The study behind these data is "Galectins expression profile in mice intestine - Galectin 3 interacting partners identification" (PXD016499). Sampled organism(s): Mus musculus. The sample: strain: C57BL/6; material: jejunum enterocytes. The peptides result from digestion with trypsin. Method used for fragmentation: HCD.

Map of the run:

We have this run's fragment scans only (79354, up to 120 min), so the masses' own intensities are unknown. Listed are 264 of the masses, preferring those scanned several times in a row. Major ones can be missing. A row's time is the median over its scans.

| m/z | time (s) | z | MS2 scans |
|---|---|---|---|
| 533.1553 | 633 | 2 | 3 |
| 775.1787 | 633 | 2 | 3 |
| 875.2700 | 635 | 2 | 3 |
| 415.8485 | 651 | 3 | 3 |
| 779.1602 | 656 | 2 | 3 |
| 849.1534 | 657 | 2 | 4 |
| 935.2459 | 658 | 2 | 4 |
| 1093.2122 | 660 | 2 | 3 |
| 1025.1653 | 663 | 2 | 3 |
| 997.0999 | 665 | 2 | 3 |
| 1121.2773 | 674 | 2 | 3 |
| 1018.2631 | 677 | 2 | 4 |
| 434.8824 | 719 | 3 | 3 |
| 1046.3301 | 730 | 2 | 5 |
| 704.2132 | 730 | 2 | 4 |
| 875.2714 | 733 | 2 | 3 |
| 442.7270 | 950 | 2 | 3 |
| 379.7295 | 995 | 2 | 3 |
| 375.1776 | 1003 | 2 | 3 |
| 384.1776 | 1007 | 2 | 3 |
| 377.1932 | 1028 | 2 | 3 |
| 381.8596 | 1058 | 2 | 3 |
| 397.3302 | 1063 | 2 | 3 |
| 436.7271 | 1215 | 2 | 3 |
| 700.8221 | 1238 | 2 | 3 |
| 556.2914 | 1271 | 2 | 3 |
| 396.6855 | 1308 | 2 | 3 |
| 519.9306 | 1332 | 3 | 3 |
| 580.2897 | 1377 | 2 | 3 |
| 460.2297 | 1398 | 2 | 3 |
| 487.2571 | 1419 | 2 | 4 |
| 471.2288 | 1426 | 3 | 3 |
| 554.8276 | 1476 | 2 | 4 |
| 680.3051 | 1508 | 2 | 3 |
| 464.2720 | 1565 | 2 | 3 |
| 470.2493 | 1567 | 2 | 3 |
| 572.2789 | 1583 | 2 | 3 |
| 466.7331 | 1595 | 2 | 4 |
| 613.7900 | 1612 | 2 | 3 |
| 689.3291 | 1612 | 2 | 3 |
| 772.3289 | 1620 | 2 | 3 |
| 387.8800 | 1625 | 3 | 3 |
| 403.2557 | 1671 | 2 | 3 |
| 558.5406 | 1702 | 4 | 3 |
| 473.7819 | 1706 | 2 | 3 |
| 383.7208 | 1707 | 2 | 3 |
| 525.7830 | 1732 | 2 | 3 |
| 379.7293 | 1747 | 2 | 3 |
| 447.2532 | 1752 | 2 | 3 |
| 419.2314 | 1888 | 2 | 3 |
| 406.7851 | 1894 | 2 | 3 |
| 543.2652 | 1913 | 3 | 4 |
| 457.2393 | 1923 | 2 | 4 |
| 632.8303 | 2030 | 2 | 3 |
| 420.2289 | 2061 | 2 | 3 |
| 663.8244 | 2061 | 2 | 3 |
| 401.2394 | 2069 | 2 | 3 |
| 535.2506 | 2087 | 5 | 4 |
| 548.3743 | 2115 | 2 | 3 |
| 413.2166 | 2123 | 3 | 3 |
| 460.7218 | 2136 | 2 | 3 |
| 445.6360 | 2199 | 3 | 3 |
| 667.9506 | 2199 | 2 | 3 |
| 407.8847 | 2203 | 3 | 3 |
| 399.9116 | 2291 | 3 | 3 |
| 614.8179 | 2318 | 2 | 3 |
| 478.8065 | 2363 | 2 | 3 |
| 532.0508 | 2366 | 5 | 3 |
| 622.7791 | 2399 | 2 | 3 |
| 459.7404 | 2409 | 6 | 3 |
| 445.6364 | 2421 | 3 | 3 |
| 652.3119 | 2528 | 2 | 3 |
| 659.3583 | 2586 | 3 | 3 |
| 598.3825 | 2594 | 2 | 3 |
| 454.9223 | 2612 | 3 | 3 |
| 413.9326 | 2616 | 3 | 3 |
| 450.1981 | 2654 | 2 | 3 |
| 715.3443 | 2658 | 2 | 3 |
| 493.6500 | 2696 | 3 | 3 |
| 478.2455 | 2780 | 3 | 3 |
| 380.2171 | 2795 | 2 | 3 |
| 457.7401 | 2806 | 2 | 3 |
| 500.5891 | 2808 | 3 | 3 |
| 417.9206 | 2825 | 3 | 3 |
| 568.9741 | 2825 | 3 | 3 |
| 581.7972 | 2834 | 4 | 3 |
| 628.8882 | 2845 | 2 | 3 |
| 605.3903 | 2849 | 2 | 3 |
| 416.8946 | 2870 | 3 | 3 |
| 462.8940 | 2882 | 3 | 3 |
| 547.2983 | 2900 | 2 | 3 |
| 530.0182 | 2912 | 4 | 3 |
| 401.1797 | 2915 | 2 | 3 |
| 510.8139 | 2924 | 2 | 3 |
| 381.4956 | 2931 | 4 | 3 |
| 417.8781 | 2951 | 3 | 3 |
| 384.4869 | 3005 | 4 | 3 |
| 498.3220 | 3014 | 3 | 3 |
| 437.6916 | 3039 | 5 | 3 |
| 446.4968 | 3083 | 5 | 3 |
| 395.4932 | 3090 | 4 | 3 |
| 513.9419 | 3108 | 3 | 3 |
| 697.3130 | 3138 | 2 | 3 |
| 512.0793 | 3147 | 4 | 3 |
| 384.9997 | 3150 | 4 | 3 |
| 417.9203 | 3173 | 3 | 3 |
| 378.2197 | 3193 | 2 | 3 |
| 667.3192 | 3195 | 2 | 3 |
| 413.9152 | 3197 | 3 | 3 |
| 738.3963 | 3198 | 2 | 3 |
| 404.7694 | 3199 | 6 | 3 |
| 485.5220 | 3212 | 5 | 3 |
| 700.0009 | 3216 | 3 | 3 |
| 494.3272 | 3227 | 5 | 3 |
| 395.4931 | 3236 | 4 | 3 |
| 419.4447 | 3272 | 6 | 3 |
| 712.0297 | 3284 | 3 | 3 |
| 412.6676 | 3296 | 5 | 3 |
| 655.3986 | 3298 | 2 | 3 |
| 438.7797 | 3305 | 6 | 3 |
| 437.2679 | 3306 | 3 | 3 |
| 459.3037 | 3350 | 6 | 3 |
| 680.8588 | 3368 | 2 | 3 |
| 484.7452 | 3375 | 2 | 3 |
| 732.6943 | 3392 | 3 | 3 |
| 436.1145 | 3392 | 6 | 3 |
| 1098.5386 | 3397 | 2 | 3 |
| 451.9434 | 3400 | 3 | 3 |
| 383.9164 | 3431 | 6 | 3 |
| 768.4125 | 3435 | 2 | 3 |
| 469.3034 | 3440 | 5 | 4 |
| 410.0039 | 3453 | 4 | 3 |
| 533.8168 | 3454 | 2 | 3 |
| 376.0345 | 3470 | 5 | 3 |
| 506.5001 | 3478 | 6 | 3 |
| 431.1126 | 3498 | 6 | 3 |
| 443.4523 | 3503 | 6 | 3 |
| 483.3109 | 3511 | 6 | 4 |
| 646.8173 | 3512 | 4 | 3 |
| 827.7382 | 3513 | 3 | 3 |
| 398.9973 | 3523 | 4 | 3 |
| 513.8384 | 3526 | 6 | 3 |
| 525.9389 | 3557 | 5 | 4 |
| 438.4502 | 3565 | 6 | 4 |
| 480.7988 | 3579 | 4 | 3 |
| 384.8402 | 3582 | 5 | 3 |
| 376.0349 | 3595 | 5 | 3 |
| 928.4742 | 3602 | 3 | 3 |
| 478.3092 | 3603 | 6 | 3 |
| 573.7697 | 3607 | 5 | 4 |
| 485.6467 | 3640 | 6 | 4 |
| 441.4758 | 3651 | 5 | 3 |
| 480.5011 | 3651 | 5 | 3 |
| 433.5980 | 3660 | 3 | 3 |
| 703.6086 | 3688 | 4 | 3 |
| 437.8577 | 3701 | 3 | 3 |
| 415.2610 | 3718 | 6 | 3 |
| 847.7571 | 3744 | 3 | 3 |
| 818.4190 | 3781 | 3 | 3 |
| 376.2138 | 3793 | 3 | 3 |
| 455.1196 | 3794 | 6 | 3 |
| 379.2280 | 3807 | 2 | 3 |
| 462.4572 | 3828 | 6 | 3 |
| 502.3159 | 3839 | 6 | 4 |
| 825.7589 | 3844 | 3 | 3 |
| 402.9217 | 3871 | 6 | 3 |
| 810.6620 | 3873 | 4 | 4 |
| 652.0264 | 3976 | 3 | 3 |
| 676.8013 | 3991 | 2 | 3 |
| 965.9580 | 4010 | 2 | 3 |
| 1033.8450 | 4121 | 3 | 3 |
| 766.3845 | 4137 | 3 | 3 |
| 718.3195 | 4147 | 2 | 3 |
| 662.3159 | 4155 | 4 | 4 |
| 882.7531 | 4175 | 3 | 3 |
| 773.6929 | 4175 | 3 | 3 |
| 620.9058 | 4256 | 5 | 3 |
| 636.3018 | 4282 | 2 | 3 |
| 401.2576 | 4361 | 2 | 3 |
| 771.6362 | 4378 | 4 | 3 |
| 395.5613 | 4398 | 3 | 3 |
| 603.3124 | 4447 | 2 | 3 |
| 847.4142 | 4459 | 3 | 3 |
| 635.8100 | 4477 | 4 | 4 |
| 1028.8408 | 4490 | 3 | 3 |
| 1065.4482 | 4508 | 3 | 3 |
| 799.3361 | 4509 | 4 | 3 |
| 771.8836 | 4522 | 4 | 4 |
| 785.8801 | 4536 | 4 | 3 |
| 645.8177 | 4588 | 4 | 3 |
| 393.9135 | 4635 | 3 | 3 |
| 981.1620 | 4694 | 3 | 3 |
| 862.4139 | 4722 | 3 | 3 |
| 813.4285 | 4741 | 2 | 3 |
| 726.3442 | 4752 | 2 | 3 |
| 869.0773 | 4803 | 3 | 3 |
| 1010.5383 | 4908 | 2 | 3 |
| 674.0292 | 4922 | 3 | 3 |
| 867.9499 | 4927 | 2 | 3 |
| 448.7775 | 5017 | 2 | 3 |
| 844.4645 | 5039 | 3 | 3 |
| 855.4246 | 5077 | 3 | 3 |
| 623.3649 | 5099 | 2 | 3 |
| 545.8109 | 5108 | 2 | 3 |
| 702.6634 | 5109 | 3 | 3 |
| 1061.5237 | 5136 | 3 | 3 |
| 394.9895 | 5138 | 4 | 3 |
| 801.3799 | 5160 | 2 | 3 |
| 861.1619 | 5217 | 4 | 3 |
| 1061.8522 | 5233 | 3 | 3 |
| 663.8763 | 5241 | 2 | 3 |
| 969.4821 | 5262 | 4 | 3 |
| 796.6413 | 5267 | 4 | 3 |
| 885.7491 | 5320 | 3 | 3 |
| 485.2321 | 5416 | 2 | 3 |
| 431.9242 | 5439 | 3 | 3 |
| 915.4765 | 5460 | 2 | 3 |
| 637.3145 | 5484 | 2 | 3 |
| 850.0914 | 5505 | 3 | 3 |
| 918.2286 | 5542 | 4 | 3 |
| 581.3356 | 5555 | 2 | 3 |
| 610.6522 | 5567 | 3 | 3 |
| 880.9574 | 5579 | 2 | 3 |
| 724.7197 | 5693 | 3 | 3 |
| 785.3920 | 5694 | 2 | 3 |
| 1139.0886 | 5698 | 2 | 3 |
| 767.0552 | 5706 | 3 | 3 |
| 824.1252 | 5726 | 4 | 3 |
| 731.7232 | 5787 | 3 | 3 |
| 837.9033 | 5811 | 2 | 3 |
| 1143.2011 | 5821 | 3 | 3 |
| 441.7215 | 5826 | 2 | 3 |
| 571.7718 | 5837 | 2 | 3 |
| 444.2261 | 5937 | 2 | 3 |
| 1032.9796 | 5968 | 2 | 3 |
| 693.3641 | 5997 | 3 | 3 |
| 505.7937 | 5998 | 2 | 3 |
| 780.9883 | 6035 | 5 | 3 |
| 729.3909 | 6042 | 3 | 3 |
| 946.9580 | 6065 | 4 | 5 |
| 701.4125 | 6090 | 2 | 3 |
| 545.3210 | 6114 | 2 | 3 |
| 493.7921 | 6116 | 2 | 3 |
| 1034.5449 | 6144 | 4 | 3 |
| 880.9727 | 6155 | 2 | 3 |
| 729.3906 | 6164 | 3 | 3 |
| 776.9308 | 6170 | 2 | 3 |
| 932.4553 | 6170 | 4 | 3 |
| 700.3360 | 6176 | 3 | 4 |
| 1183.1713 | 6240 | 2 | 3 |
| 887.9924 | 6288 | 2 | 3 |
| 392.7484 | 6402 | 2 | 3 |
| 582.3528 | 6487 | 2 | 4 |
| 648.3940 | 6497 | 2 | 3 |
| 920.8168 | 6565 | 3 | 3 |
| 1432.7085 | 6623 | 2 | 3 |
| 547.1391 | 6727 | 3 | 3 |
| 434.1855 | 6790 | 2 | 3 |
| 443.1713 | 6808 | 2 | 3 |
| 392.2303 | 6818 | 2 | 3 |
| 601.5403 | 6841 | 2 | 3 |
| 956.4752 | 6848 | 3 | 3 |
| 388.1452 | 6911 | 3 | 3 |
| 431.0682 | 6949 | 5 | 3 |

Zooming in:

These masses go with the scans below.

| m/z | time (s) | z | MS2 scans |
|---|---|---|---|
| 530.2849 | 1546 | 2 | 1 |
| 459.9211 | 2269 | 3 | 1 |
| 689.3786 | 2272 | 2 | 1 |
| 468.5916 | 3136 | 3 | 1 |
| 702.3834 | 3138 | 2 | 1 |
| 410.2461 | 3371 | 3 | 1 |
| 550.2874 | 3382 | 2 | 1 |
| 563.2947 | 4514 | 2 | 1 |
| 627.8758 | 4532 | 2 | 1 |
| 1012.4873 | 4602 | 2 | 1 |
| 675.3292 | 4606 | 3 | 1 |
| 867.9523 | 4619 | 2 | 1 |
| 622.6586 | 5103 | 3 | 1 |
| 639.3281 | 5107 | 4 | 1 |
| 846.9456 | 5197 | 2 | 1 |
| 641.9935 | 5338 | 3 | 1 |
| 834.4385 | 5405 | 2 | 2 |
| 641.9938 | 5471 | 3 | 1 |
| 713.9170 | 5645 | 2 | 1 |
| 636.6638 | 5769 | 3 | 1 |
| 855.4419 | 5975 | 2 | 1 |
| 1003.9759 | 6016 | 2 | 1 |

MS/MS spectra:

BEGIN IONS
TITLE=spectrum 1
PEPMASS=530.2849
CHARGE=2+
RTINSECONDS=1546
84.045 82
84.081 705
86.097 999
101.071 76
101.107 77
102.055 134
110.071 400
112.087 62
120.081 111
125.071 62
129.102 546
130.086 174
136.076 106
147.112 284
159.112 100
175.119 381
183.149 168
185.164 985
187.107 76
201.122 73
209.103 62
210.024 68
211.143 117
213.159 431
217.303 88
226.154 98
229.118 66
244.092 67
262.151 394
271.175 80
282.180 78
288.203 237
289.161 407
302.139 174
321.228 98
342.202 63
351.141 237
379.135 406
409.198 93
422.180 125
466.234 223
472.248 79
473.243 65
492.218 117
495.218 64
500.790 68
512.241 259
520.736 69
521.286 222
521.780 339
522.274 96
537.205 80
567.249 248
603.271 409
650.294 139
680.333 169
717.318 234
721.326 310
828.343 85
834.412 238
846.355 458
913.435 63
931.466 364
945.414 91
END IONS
Candidates:
  KPLALDC[+57.0215]SR, almost certain
Fragment ions: imm(K-NH3) 84.081, imm(L/I) 86.097, a1 101.107, imm(R-NH3) 112.087, y1 175.119, b2 226.154, y2 262.151, PLA internal 282.180, b3-H2O 321.228, y7-NH3^2 409.198, y3 422.180, y8^2 466.234, y4 537.205, y5 650.294, y6 721.326, y7 834.412, y8 931.466
Probable second peptide in the scan: IVENPEDSR (2+, m/z 529.76): b2 213.159, b3 342.202, y5 603.271, y6 717.318, y7 846.355

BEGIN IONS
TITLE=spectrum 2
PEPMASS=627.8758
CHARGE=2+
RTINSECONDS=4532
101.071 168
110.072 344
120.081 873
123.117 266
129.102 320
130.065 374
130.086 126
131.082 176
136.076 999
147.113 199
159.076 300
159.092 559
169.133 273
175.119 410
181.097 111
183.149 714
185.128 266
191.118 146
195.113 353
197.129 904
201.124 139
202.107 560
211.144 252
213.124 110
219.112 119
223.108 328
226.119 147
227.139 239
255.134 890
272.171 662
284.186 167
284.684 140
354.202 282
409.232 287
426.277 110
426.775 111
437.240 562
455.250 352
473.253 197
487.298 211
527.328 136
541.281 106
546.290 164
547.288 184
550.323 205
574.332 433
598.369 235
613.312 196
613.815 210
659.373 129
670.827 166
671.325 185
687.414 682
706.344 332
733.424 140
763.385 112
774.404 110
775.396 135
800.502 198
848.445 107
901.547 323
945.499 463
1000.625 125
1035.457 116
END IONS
Candidates:
  [+26.0157]-LDVTILSPSRK, highly likely
Fragment ions: y1-H2O 129.102, y1-NH3 130.086, y1 147.113, a2 227.139, b2 255.134, b3 354.202, b4-H2O 437.240, b4 455.250, y4 487.298, b5-H2O 550.323, y5 574.332, y6 687.414, y7 800.502, y8 901.547

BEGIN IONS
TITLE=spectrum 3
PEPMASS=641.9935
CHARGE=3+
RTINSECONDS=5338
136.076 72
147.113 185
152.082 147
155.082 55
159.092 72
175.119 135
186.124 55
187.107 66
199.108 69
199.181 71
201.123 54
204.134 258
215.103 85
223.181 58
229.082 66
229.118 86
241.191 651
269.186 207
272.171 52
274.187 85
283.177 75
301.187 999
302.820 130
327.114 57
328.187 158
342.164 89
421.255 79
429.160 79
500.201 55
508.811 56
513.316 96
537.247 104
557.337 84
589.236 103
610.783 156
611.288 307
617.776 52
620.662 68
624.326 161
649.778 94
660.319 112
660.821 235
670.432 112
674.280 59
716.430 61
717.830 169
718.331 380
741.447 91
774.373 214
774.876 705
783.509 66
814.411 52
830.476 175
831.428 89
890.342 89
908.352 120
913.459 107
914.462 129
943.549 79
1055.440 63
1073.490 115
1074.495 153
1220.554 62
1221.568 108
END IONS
Candidates:
  [+42.0106]-HM[+15.9949]YVFGDFKDVLIPGK, highly likely
Fragment ions: imm(Y) 136.076, y1 147.113, a1 152.082, y2-H2O 186.124, y2-NH3 187.107, y2 204.134, y3-H2O 283.177, y3 301.187, b2 327.114, DVL internal 328.187, y9^2 508.811, b4 589.236, prec-CH4SO^3 620.662, b10^2 649.778, y7 741.447, b7-H2O 890.342, b7 908.352, b8 1055.440

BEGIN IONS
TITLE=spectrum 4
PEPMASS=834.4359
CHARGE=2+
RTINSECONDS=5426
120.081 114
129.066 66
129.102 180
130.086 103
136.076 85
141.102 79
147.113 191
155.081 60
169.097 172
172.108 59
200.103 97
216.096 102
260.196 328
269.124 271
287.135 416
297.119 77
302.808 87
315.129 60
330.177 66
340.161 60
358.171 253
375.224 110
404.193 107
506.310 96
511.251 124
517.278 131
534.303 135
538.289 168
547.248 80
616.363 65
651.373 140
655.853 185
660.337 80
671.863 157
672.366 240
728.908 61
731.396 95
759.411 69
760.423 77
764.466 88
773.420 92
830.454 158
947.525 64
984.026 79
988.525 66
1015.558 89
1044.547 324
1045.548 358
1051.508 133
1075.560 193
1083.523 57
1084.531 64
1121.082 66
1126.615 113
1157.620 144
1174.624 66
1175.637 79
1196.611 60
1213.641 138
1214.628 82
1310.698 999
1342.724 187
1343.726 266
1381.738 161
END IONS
Candidates:
  ASQAPSSFQLLYDLK, almost certain
Fragment ions: imm(F) 120.081, y1-H2O 129.102, y1-NH3 130.086, imm(Y) 136.076, AP-CO internal 141.102, y1 147.113, AP internal 169.097, QA-CO internal 172.108, QA internal 200.103, SQ internal 216.096, y2 260.196, b3-H2O 269.124, b3 287.135, a4 330.177, b4-H2O 340.161, b4 358.171, y3 375.224, y4 538.289, PSSFQ internal 547.248, y5 651.373, y11^2 655.853, PSSFQL internal 660.337, y9 1126.615, y10-NH3 1196.611, y10 1213.641, y11 1310.698, y12 1381.738

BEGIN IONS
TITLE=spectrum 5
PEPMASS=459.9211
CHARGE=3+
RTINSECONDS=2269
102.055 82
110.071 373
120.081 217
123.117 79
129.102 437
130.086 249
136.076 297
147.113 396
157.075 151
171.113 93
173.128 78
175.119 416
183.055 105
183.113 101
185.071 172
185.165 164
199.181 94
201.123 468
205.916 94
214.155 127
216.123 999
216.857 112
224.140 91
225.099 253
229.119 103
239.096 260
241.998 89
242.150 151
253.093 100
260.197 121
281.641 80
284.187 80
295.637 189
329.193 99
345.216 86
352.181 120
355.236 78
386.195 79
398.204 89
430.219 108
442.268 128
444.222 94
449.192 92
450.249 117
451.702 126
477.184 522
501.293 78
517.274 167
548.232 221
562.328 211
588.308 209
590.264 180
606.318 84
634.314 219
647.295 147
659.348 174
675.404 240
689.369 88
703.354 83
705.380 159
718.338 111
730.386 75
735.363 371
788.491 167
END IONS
Candidates:
  HDSHLLITNSIK, almost certain
Fragment ions: imm(H) 110.071, y1-H2O 129.102, y1-NH3 130.086, y1 147.113, a2 225.099, b4^2 239.096, b2 253.093, y2 260.197, b5^2 295.637, b6^2 352.181, LITN internal 442.268, a4 449.192, b4 477.184, b5 590.264, y6 675.404, b6 703.354, y7 788.491
Probable second peptide in the scan: RMMEVAAADVQR (3+, m/z 459.56): y1 175.119, y4 517.274, b4 548.232, y5 588.308, y6 659.348, b6 718.338, y7 730.386

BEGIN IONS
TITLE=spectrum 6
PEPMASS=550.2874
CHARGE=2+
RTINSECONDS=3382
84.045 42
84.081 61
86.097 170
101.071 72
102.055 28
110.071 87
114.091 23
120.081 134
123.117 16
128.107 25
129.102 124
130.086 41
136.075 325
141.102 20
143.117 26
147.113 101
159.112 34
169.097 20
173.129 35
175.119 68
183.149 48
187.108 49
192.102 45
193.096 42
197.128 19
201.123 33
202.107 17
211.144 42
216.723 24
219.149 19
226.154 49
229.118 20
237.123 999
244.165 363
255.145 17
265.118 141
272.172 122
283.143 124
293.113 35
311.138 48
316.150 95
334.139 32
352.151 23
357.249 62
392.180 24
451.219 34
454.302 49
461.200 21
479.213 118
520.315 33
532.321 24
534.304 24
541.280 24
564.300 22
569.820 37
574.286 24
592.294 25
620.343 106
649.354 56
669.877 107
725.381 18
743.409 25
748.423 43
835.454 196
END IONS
Candidates:
  TYSVEYLPK, almost certain
Fragment ions: imm(E-H2O) 84.045, imm(K-NH3) 84.081, imm(L/I) 86.097, imm(E) 102.055, y1-H2O 129.102, y1-NH3 130.086, imm(Y) 136.075, y1 147.113, SV-CO internal 159.112, SV-H2O internal 169.097, LP-CO internal 183.149, SV internal 187.108, VE-CO internal 201.123, LP internal 211.144, y2-H2O 226.154, VE internal 229.118, a2 237.123, y2 244.165, b2 265.118, EY internal 293.113, SVE internal 316.150, b3-H2O 334.139, b3 352.151, y3 357.249, VEY internal 392.180, b4 451.219, YSVE internal 479.213, y4 520.315, prec-H2O^2 541.280, y5 649.354, y6 748.423, y7 835.454

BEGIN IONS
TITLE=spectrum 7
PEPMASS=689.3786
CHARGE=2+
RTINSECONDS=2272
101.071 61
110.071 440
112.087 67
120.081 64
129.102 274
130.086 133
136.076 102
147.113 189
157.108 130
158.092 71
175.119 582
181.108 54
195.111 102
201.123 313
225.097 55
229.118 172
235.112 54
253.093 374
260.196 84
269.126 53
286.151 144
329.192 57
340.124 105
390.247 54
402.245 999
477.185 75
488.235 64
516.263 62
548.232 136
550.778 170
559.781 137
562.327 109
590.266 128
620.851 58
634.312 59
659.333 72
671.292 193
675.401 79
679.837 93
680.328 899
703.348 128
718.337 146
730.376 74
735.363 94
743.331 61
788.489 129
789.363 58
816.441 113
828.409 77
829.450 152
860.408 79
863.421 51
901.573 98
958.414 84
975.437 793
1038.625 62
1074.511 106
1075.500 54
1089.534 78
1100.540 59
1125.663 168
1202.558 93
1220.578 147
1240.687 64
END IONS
The same neutral mass as scan 5, at another charge and at about the same time. Shared peaks include scan 5's b2, b4, b5, b6, y1, y2, y6 and y7.
Candidates:
  HDSHLLITNSIK, almost certain
Fragment ions: imm(H) 110.071, y1-H2O 129.102, y1-NH3 130.086, y1 147.113, a2 225.097, b2 253.093, y2 260.196, b3 340.124, b4 477.185, b9^2 516.263, b10-H2O^2 550.778, b10^2 559.781, y5 562.327, b5 590.266, y11^2 620.851, y6 675.401, b6 703.348, y7 788.489, b7 816.441, y8 901.573, y9 1038.625, b10-H2O 1100.540, y10 1125.663, y11 1240.687
Probable second peptide in the scan: RMMEVAAADVQR (2+, m/z 688.84): y1 175.119, y3 402.245, b4 548.232, b6 718.337, y8 829.450, b8 860.408, b9 975.437, b10 1074.511, y10 1089.534, b11 1202.558, y11 1220.578

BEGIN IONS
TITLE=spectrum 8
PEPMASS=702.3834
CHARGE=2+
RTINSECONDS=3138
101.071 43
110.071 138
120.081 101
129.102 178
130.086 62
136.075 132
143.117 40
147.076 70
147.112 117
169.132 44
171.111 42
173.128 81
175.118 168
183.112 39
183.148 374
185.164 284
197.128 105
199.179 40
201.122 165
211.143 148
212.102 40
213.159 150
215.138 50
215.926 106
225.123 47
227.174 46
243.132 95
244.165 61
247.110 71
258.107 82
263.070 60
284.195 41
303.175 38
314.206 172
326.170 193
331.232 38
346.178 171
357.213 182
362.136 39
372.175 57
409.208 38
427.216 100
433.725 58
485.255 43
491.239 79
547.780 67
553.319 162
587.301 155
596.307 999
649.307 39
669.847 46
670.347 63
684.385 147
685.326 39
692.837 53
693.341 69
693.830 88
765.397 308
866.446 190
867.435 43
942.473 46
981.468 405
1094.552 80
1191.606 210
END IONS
Candidates:
  LVPIDTPDHLQR, almost certain
Fragment ions: imm(Q) 101.071, imm(H) 110.071, VP-CO internal 169.132, y1 175.118, PI-CO internal 183.148, a2 185.164, VP internal 197.128, PI internal 211.143, b2 213.159, y2 303.175, PID internal 326.170, PIDT internal 427.216, y7^2 433.725, y8^2 491.239, y9^2 547.780, y4 553.319, y10-H2O^2 587.301, y10^2 596.307, y6 765.397, y7 866.446, y8 981.468, y9 1094.552, y10 1191.606

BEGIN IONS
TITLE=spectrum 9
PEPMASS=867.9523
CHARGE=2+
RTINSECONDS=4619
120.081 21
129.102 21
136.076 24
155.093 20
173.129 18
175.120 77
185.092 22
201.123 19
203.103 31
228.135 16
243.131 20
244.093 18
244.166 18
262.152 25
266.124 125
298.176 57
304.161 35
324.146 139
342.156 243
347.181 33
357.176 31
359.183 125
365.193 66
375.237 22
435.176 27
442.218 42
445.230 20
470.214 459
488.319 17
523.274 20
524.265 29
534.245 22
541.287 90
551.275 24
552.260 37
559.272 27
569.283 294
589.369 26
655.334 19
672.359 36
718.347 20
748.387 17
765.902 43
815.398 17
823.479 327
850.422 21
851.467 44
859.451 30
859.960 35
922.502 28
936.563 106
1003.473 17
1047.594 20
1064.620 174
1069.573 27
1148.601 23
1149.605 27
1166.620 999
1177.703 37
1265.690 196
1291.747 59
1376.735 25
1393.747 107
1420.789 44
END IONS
Candidates:
  GFHQVPFASTVFIER, almost certain
Fragment ions: imm(F) 120.081, TV-CO internal 173.129, y1 175.120, TV internal 201.123, QV internal 228.135, HQ internal 266.124, y2 304.161, b3-H2O 324.146, b3 342.156, HQV internal 365.193, a4 442.218, b4 470.214, a5 541.287, b5-H2O 551.275, b5-NH3 552.260, b5 569.283, y13^2 765.902, y7 851.467, y8 922.502, y9 1069.573, y10-H2O 1148.601, y10-NH3 1149.605, y10 1166.620, y11 1265.690, y12-NH3 1376.735, y12 1393.747
Probable second peptide in the scan: TTIENIQLPHTLLSR (2+, m/z 868.49): b2 203.103, y2 262.152, y3 375.237, b4 445.230, y4 488.319, b5 559.272, y5 589.369, b6 672.359, y7 823.479, y8 936.563, y9 1064.620, y10 1177.703, y11 1291.747, y12 1420.789

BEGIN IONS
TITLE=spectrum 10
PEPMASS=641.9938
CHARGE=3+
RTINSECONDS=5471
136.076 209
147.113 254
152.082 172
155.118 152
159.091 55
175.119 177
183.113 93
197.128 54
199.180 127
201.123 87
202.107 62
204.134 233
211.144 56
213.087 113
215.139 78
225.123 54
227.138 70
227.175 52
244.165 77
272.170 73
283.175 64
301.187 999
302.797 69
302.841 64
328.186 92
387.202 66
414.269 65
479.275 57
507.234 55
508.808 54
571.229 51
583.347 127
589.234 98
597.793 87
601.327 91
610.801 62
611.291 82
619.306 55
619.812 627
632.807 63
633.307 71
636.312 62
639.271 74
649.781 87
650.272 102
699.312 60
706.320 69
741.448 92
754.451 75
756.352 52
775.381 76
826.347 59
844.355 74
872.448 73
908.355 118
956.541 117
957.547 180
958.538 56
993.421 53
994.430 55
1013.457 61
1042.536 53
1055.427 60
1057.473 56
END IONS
Same precursor as scan 3, but 2 min later. Recurring here: that scan's b7, b8, b10^2, y1, y2, y3, y7 and y9^2.
Candidates:
  [+42.0106]-HM[+15.9949]YVFGDFKDVLIPGK, more likely than not
Fragment ions: imm(Y) 136.076, y1 147.113, a1 152.082, y2 204.134, y3-H2O 283.175, y3 301.187, DVL internal 328.186, y4 414.269, y9^2 508.808, b4-H2O 571.229, prec-NH3^3 636.312, b10^2 649.781, b11^2 699.312, y7 741.448, b7-CH4SO 844.355, b7 908.355, b8 1055.427

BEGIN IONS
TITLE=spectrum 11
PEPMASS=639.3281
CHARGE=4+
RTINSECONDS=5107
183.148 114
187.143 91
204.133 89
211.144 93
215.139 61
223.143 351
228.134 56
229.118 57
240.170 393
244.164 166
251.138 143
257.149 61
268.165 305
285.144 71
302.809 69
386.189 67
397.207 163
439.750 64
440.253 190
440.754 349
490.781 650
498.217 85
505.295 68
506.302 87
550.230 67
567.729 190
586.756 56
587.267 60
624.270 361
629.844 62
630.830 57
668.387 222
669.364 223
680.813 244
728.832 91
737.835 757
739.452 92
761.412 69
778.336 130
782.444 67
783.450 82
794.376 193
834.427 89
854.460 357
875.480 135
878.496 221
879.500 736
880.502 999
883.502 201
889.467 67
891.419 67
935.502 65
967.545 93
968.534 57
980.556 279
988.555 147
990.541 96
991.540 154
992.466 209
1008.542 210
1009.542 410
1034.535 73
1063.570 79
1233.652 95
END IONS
Candidates:
  HTQHREDDDLLNLIDAPDVLPK, highly likely
Fragment ions: y2 244.164, IDAP internal 397.207, b9^2 567.729, b10^2 624.270, b11^2 680.813, b12-H2O^2 728.832, b12^2 737.835, b13^2 794.376, y8 854.460, y9 967.545, b17^2 992.466

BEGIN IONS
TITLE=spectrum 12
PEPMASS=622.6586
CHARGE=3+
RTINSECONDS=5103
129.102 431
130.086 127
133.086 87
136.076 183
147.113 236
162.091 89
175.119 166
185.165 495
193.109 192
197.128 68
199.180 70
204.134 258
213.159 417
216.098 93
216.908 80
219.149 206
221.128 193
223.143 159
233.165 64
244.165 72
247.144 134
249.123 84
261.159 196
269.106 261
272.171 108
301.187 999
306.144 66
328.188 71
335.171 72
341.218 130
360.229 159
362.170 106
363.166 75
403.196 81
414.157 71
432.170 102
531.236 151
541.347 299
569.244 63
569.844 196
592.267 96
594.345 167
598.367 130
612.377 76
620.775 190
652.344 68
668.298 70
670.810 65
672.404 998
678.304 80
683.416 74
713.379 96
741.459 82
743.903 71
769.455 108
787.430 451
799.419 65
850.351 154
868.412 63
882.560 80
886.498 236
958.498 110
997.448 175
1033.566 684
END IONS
Relative to scan 3, the neutral mass is about 58.00 Da lighter. The peaks in common include that scan's y1, y2 and y3. Moved by the same mass, divided by the ion's charge: scan 3's b2 to 269.106, b4 to 531.236, b7 to 850.351, b10^2 to 620.775.
Candidates:
  HMYVFGDFKDVLIPGK, almost certain
Fragment ions: y1-H2O 129.102, y1-NH3 130.086, imm(Y) 136.076, y1 147.113, y2 204.134, b2 269.106, y3 301.187, DVL internal 328.188, b3-H2O 414.157, b3 432.170, b4 531.236, b10^2 620.775, b5 678.304, b7 850.351
Probable second peptide in the scan: IVFVDPSLTVR (2+, m/z 623.36): y1 175.119, b2 213.159, b3 360.229, y6 672.404, y7 787.430, y8 886.498, y9 1033.566

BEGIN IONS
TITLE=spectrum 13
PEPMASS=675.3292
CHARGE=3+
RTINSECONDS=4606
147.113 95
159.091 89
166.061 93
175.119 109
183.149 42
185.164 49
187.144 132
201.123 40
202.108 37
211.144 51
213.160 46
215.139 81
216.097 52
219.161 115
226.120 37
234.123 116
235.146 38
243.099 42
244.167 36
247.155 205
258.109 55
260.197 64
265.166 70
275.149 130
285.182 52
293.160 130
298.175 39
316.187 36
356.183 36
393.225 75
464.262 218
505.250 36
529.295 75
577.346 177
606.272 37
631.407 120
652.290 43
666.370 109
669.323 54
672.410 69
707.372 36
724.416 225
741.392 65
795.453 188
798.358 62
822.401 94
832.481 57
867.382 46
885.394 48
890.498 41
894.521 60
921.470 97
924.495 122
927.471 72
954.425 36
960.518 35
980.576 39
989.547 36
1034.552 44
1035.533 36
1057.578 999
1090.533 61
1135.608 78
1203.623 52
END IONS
Candidates:
  QPVSQEESSQEAFIAFAR, almost certain
Fragment ions: y1 175.119, b2 226.120, y3 393.225, y4 464.262, y5 577.346, b6-NH3 652.290, b6 669.323, y6 724.416, y7 795.453, b7 798.358, b8-H2O 867.382, b8 885.394, y8 924.495, b9-H2O 954.425, y9-H2O 1034.552, y9-NH3 1035.533
Probable second peptide in the scan: TLTIVDTGIGMTK (2+, m/z 675.37): y1 147.113, b2 215.139, b3 316.187, y7 707.372, y8 822.401, y9 921.470, y11 1135.608, b12 1203.623

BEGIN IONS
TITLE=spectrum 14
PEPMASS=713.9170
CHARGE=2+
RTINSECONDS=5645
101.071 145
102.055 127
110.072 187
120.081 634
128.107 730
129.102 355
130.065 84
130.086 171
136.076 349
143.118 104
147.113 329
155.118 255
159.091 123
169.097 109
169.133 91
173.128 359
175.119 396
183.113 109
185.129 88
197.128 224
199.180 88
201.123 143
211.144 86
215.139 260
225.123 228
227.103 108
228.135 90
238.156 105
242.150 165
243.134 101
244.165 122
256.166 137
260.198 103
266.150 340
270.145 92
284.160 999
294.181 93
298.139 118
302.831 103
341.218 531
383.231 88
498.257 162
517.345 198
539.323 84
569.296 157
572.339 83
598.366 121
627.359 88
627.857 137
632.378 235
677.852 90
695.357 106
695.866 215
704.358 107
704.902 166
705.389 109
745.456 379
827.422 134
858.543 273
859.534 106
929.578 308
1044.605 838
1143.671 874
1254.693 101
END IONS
Candidates:
  [+42.0106]-LQVDALIDTIKR, highly likely
Fragment ions: imm(Q) 101.071, a1 128.107, y1 175.119, AL internal 185.129, TI-H2O internal 197.128, TI internal 215.139, QV internal 228.135, a2 256.166, b2-H2O 266.150, b2 284.160, b3 383.231, b4 498.257, y4 517.345, b5 569.296, y10^2 572.339, y11-H2O^2 627.359, y11-NH3^2 627.857, y5 632.378, prec-H2O^2 704.902, y6 745.456, y7 858.543, y8 929.578, y9 1044.605, y10 1143.671, y11-NH3 1254.693

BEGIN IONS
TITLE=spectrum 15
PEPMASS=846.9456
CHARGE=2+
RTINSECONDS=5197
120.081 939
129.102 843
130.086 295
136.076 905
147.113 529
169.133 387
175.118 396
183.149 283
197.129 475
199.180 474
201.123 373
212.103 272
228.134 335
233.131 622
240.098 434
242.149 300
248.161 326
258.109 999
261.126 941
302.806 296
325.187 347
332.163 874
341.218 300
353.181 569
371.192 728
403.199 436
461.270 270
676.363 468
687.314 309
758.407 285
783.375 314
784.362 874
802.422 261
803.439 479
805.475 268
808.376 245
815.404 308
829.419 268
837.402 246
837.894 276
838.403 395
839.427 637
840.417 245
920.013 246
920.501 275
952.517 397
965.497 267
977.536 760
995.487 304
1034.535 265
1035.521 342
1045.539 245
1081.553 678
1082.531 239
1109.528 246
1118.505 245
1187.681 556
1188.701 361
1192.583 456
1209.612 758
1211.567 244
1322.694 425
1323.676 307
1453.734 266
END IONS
Candidates:
  EQIIQEIYSQVQSK, almost certain
Fragment ions: y1-H2O 129.102, y1-NH3 130.086, imm(Y) 136.076, y1 147.113, b2-H2O 240.098, b2 258.109, b3-H2O 353.181, b3 371.192, y4 461.270, y6 676.363, y7 839.427, y8 952.517, y9 1081.553, y10-NH3 1192.583, y10 1209.612, y11 1322.694

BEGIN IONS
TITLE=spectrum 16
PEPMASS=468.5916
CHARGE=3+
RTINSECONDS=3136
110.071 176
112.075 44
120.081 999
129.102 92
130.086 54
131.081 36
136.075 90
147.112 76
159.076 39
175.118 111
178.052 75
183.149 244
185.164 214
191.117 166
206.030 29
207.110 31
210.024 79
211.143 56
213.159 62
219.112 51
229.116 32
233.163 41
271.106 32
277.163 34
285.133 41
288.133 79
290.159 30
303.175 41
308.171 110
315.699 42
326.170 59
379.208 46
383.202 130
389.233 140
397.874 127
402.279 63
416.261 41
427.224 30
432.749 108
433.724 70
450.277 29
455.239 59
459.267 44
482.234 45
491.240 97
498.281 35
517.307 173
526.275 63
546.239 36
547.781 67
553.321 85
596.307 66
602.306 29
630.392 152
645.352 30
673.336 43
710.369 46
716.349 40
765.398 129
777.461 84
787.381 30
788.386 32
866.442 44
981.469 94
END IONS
Same neutral mass as scan 8, at another charge and at about the same time. Shared peaks include scan 8's y4, y6, y7, y7^2, y8, y8^2, y9^2 and y10^2.
Candidates:
  LVPIDTPDHLQR, almost certain
Fragment ions: imm(H) 110.071, y1 175.118, a2 185.164, b2 213.159, y4^2 277.163, y2 303.175, PID internal 326.170, HLQ internal 379.208, y6^2 383.202, y10^3 397.874, y3 416.261, y7^2 433.724, y8-H2O^2 482.234, y8^2 491.240, y9^2 547.781, y4 553.321, y10^2 596.307, y6 765.398, y7 866.442, y8 981.469

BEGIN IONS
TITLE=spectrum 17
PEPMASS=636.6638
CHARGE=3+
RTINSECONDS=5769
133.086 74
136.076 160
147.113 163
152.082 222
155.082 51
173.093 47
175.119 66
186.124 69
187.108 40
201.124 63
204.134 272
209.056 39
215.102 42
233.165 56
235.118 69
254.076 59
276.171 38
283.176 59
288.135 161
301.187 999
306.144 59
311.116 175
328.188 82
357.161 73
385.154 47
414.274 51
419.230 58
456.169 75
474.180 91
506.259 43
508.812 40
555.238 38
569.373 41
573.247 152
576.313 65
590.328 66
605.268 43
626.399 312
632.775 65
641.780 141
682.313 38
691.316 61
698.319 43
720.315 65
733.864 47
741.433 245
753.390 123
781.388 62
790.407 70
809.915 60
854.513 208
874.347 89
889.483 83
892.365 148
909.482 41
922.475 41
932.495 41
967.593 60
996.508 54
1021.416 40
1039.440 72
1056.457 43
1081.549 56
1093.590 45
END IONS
Against scan 3, the neutral mass is about 15.99 Da lighter. Shared peaks include that scan's y1, y2, y3 and y9^2. Moved by the same mass, divided by the ion's charge: that scan's b2 to 311.116, b4 to 573.247, b7 to 892.365, b8 to 1039.440, b10^2 to 641.780.
Candidates:
  [+26.0157]-HM[+15.9949]YVFGDFKDVLIPGK, highly likely
Fragment ions: imm(Y) 136.076, y1 147.113, PG internal 155.082, y2-H2O 186.124, y2-NH3 187.108, y2 204.134, DV internal 215.102, FK internal 276.171, y3-H2O 283.176, y3 301.187, b2 311.116, DVL internal 328.188, y4 414.274, b3-H2O 456.169, b3 474.180, y9^2 508.812, b4-H2O 555.238, b4 573.247, b10-H2O^2 632.775, b10^2 641.780, b11-H2O^2 682.313, b11^2 691.316, b5 720.315, b7-H2O 874.347, b7 892.365, b8-H2O 1021.416, b8 1039.440

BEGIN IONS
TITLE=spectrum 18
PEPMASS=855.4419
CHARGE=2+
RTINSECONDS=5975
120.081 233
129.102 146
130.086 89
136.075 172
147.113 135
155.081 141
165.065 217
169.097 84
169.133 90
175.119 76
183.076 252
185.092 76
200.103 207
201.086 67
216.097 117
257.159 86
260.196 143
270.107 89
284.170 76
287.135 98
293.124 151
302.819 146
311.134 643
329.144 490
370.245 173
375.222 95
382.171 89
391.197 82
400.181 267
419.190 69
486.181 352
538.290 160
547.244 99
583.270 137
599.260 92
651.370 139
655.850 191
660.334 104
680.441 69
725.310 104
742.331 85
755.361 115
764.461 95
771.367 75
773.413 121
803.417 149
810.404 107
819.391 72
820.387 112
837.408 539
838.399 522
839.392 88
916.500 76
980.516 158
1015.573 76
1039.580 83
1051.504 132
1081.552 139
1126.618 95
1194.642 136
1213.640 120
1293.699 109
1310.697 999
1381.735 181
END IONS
Against scan 4, the neutral mass is about 42.01 Da heavier. The peaks in common include scan 4's y3, y4, y5, y9, y10, y11, y11^2 and y12. Shifted by that mass: scan 4's b3 to 329.144, b4 to 400.181.
Candidates:
  [+42.0106]-ASQAPSSFQLLYDLK, more likely than not
Fragment ions: imm(F) 120.081, y1-H2O 129.102, y1-NH3 130.086, imm(Y) 136.075, y1 147.113, AP internal 169.097, b2-H2O 183.076, PS internal 185.092, QA internal 200.103, b2 201.086, SQ internal 216.097, y2 260.196, SQA internal 287.135, b3-H2O 311.134, b3 329.144, y3 375.222, b4-H2O 382.171, b4 400.181, PSSF internal 419.190, y4 538.290, y5 651.370, y11^2 655.850, PSSFQL internal 660.334, y6 764.461, y8 1039.580, y9 1126.618, y10 1213.640, y11 1310.697, y12 1381.735

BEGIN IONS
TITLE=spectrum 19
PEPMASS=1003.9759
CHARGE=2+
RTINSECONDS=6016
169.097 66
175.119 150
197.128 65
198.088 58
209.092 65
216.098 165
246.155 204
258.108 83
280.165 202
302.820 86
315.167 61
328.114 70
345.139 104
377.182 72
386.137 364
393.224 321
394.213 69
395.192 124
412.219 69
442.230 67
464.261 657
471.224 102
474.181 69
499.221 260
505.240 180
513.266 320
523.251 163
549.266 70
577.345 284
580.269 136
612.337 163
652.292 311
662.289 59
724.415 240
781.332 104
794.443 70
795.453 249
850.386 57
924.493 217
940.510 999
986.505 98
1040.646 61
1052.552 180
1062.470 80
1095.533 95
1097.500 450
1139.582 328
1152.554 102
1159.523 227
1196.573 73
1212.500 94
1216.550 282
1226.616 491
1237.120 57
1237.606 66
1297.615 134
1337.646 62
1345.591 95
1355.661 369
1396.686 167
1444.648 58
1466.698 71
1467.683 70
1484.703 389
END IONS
Relative to scan 13, this peptide measures about 17.03 Da lighter. Shared peaks include scan 13's y1, y3, y4, y5, y6, y7 and y8. Moved by the same mass: that scan's b2 to 209.092, b6 to 652.292, b7 to 781.332.
Candidates:
  [-17.0265]-QPVSQEESSQEAFIAFAR, almost certain
Fragment ions: y1 175.119, PV internal 197.128, SQ-H2O internal 198.088, b2 209.092, SQ internal 216.098, y2 246.155, QE internal 258.108, a3 280.165, VSQ internal 315.167, SQE internal 345.139, b4-H2O 377.182, y3 393.224, b4 395.192, PVSQ internal 412.219, y4 464.261, SQEE internal 474.181, b5-H2O 505.240, b5 523.251, y5 577.345, b6 652.292, y6 724.415, b7 781.332, y7 795.453, y8 924.493, y9 1052.552, y10 1139.582, b11 1212.500, y11 1226.616, y12-H2O 1337.646, y12 1355.661, y13-H2O 1466.698, y13-NH3 1467.683, y13 1484.703

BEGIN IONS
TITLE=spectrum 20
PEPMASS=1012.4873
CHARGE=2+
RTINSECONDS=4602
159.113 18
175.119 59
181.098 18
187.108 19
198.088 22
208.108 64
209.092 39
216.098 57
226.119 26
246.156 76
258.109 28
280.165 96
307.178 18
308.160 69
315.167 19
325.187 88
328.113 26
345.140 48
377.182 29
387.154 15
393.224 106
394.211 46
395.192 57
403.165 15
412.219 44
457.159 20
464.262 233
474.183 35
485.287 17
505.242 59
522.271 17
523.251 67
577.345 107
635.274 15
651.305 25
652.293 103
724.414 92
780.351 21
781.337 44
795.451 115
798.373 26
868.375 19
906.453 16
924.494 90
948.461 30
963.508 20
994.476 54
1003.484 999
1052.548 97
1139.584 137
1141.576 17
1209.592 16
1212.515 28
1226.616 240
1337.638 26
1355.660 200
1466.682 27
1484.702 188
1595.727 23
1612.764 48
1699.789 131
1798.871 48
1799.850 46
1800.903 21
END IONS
The same neutral mass as scan 13, at another charge and at about the same time. Recurring here: scan 13's b2, y1, y3, y4, y5, y6, y7 and y8.
Candidates:
  QPVSQEESSQEAFIAFAR, almost certain
Fragment ions: VS-CO internal 159.113, y1 175.119, VS internal 187.108, SQ-H2O internal 198.088, b2-H2O 208.108, b2-NH3 209.092, SQ internal 216.098, b2 226.119, y2 246.156, QE internal 258.109, b3-H2O 307.178, b3-NH3 308.160, VSQ internal 315.167, b3 325.187, SQE internal 345.140, y3 393.224, b4-H2O 394.211, b4-NH3 395.192, b4 412.219, y4 464.262, SQEE internal 474.183, b5-H2O 522.271, b5-NH3 523.251, y5 577.345, b6-H2O 651.305, b6-NH3 652.293, y6 724.414, b7-H2O 780.351, b7-NH3 781.337, y7 795.451, b8-NH3 868.375, y8 924.494, y17^2 948.461, prec-H2O^2 1003.484, y9 1052.548, y10 1139.584, y11-NH3 1209.592, y11 1226.616, y12-H2O 1337.638, y12 1355.660, y13-H2O 1466.682, y13 1484.702, y14-NH3 1595.727, y14 1612.764, y15 1699.789, y16 1798.871

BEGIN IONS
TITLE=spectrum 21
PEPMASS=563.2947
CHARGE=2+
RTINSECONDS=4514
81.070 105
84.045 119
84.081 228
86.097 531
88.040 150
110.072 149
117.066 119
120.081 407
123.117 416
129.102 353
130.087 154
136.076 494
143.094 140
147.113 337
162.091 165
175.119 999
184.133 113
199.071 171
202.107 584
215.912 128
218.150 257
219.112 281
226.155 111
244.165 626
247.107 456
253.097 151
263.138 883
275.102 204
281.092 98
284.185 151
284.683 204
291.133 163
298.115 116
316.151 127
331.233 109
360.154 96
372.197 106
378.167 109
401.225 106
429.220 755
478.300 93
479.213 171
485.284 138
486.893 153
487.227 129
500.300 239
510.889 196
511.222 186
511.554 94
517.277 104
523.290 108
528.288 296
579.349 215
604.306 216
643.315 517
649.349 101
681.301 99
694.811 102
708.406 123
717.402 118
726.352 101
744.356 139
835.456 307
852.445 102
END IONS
Relative to scan 6, the neutral mass is about 26.01 Da heavier. The peaks in common include scan 6's y1, y2, y5 and y7. Moved by the same mass: scan 6's b2 to 291.133, b3 to 378.167.
Candidates:
  [+26.0157]-TYSVEYLPK, more likely than not
Fragment ions: imm(E-H2O) 84.045, imm(K-NH3) 84.081, imm(L/I) 86.097, y1-H2O 129.102, y1-NH3 130.087, imm(Y) 136.076, y1 147.113, y2-H2O 226.155, y2 244.165, a2 263.138, b2 291.133, SVE internal 316.151, b3-H2O 360.154, b3 378.167, YSVE internal 479.213, y5 649.349, y7 835.456

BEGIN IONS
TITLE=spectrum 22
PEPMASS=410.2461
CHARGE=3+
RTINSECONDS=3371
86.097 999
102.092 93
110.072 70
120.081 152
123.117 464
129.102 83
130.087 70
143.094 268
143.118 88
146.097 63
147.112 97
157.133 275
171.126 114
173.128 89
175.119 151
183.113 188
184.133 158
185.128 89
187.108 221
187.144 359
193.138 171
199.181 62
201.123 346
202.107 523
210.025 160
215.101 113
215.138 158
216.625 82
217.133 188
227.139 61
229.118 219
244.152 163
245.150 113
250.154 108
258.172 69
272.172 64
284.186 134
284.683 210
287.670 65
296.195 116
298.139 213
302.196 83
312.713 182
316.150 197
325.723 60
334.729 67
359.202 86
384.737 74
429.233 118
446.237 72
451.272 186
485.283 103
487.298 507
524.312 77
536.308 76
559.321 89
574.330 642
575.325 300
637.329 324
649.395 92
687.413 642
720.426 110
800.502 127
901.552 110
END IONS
Compared with scan 2, this peptide measures about 26.02 Da lighter. Shared peaks include scan 2's y1, y4, y5, y6, y7 and y8. Shifted by that mass: scan 2's b2 to 229.118, b4 to 429.233.
Candidates:
  LDVTILSPSRK, almost certain
Fragment ions: imm(L/I) 86.097, y1-H2O 129.102, y1-NH3 130.087, y1 147.112, a2 201.123, b2 229.118, y4^2 244.152, y5^2 287.670, DVT-H2O internal 298.139, DVT internal 316.150, b4 429.233, y8^2 451.272, y4 487.298, b5-H2O 524.312, y5 574.330, y6 687.413, y7 800.502, y8 901.552

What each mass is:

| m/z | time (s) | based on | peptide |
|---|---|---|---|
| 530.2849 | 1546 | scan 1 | KPLALDC[+57.0215]SR |
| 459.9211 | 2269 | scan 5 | HDSHLLITNSIK |
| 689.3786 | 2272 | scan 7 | HDSHLLITNSIK |
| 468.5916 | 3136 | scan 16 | LVPIDTPDHLQR |
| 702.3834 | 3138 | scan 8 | LVPIDTPDHLQR |
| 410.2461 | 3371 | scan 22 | LDVTILSPSRK |
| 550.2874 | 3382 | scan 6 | TYSVEYLPK |
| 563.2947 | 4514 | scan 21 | [+26.0157]-TYSVEYLPK (uncertain) |
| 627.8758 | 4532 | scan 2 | [+26.0157]-LDVTILSPSRK |
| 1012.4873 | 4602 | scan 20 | QPVSQEESSQEAFIAFAR |
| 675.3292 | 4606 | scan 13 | QPVSQEESSQEAFIAFAR |
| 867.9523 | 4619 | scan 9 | GFHQVPFASTVFIER |
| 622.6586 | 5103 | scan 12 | HMYVFGDFKDVLIPGK |
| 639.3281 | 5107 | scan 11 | HTQHREDDDLLNLIDAPDVLPK |
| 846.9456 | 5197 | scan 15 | EQIIQEIYSQVQSK |
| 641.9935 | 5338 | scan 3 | [+42.0106]-HM[+15.9949]YVFGDFKDVLIPGK |
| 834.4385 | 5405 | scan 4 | ASQAPSSFQLLYDLK |
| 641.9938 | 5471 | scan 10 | [+42.0106]-HM[+15.9949]YVFGDFKDVLIPGK (uncertain) |
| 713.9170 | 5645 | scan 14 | [+42.0106]-LQVDALIDTIKR |
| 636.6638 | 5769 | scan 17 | [+26.0157]-HM[+15.9949]YVFGDFKDVLIPGK |
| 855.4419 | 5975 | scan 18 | [+42.0106]-ASQAPSSFQLLYDLK (uncertain) |
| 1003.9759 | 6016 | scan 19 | [-17.0265]-QPVSQEESSQEAFIAFAR |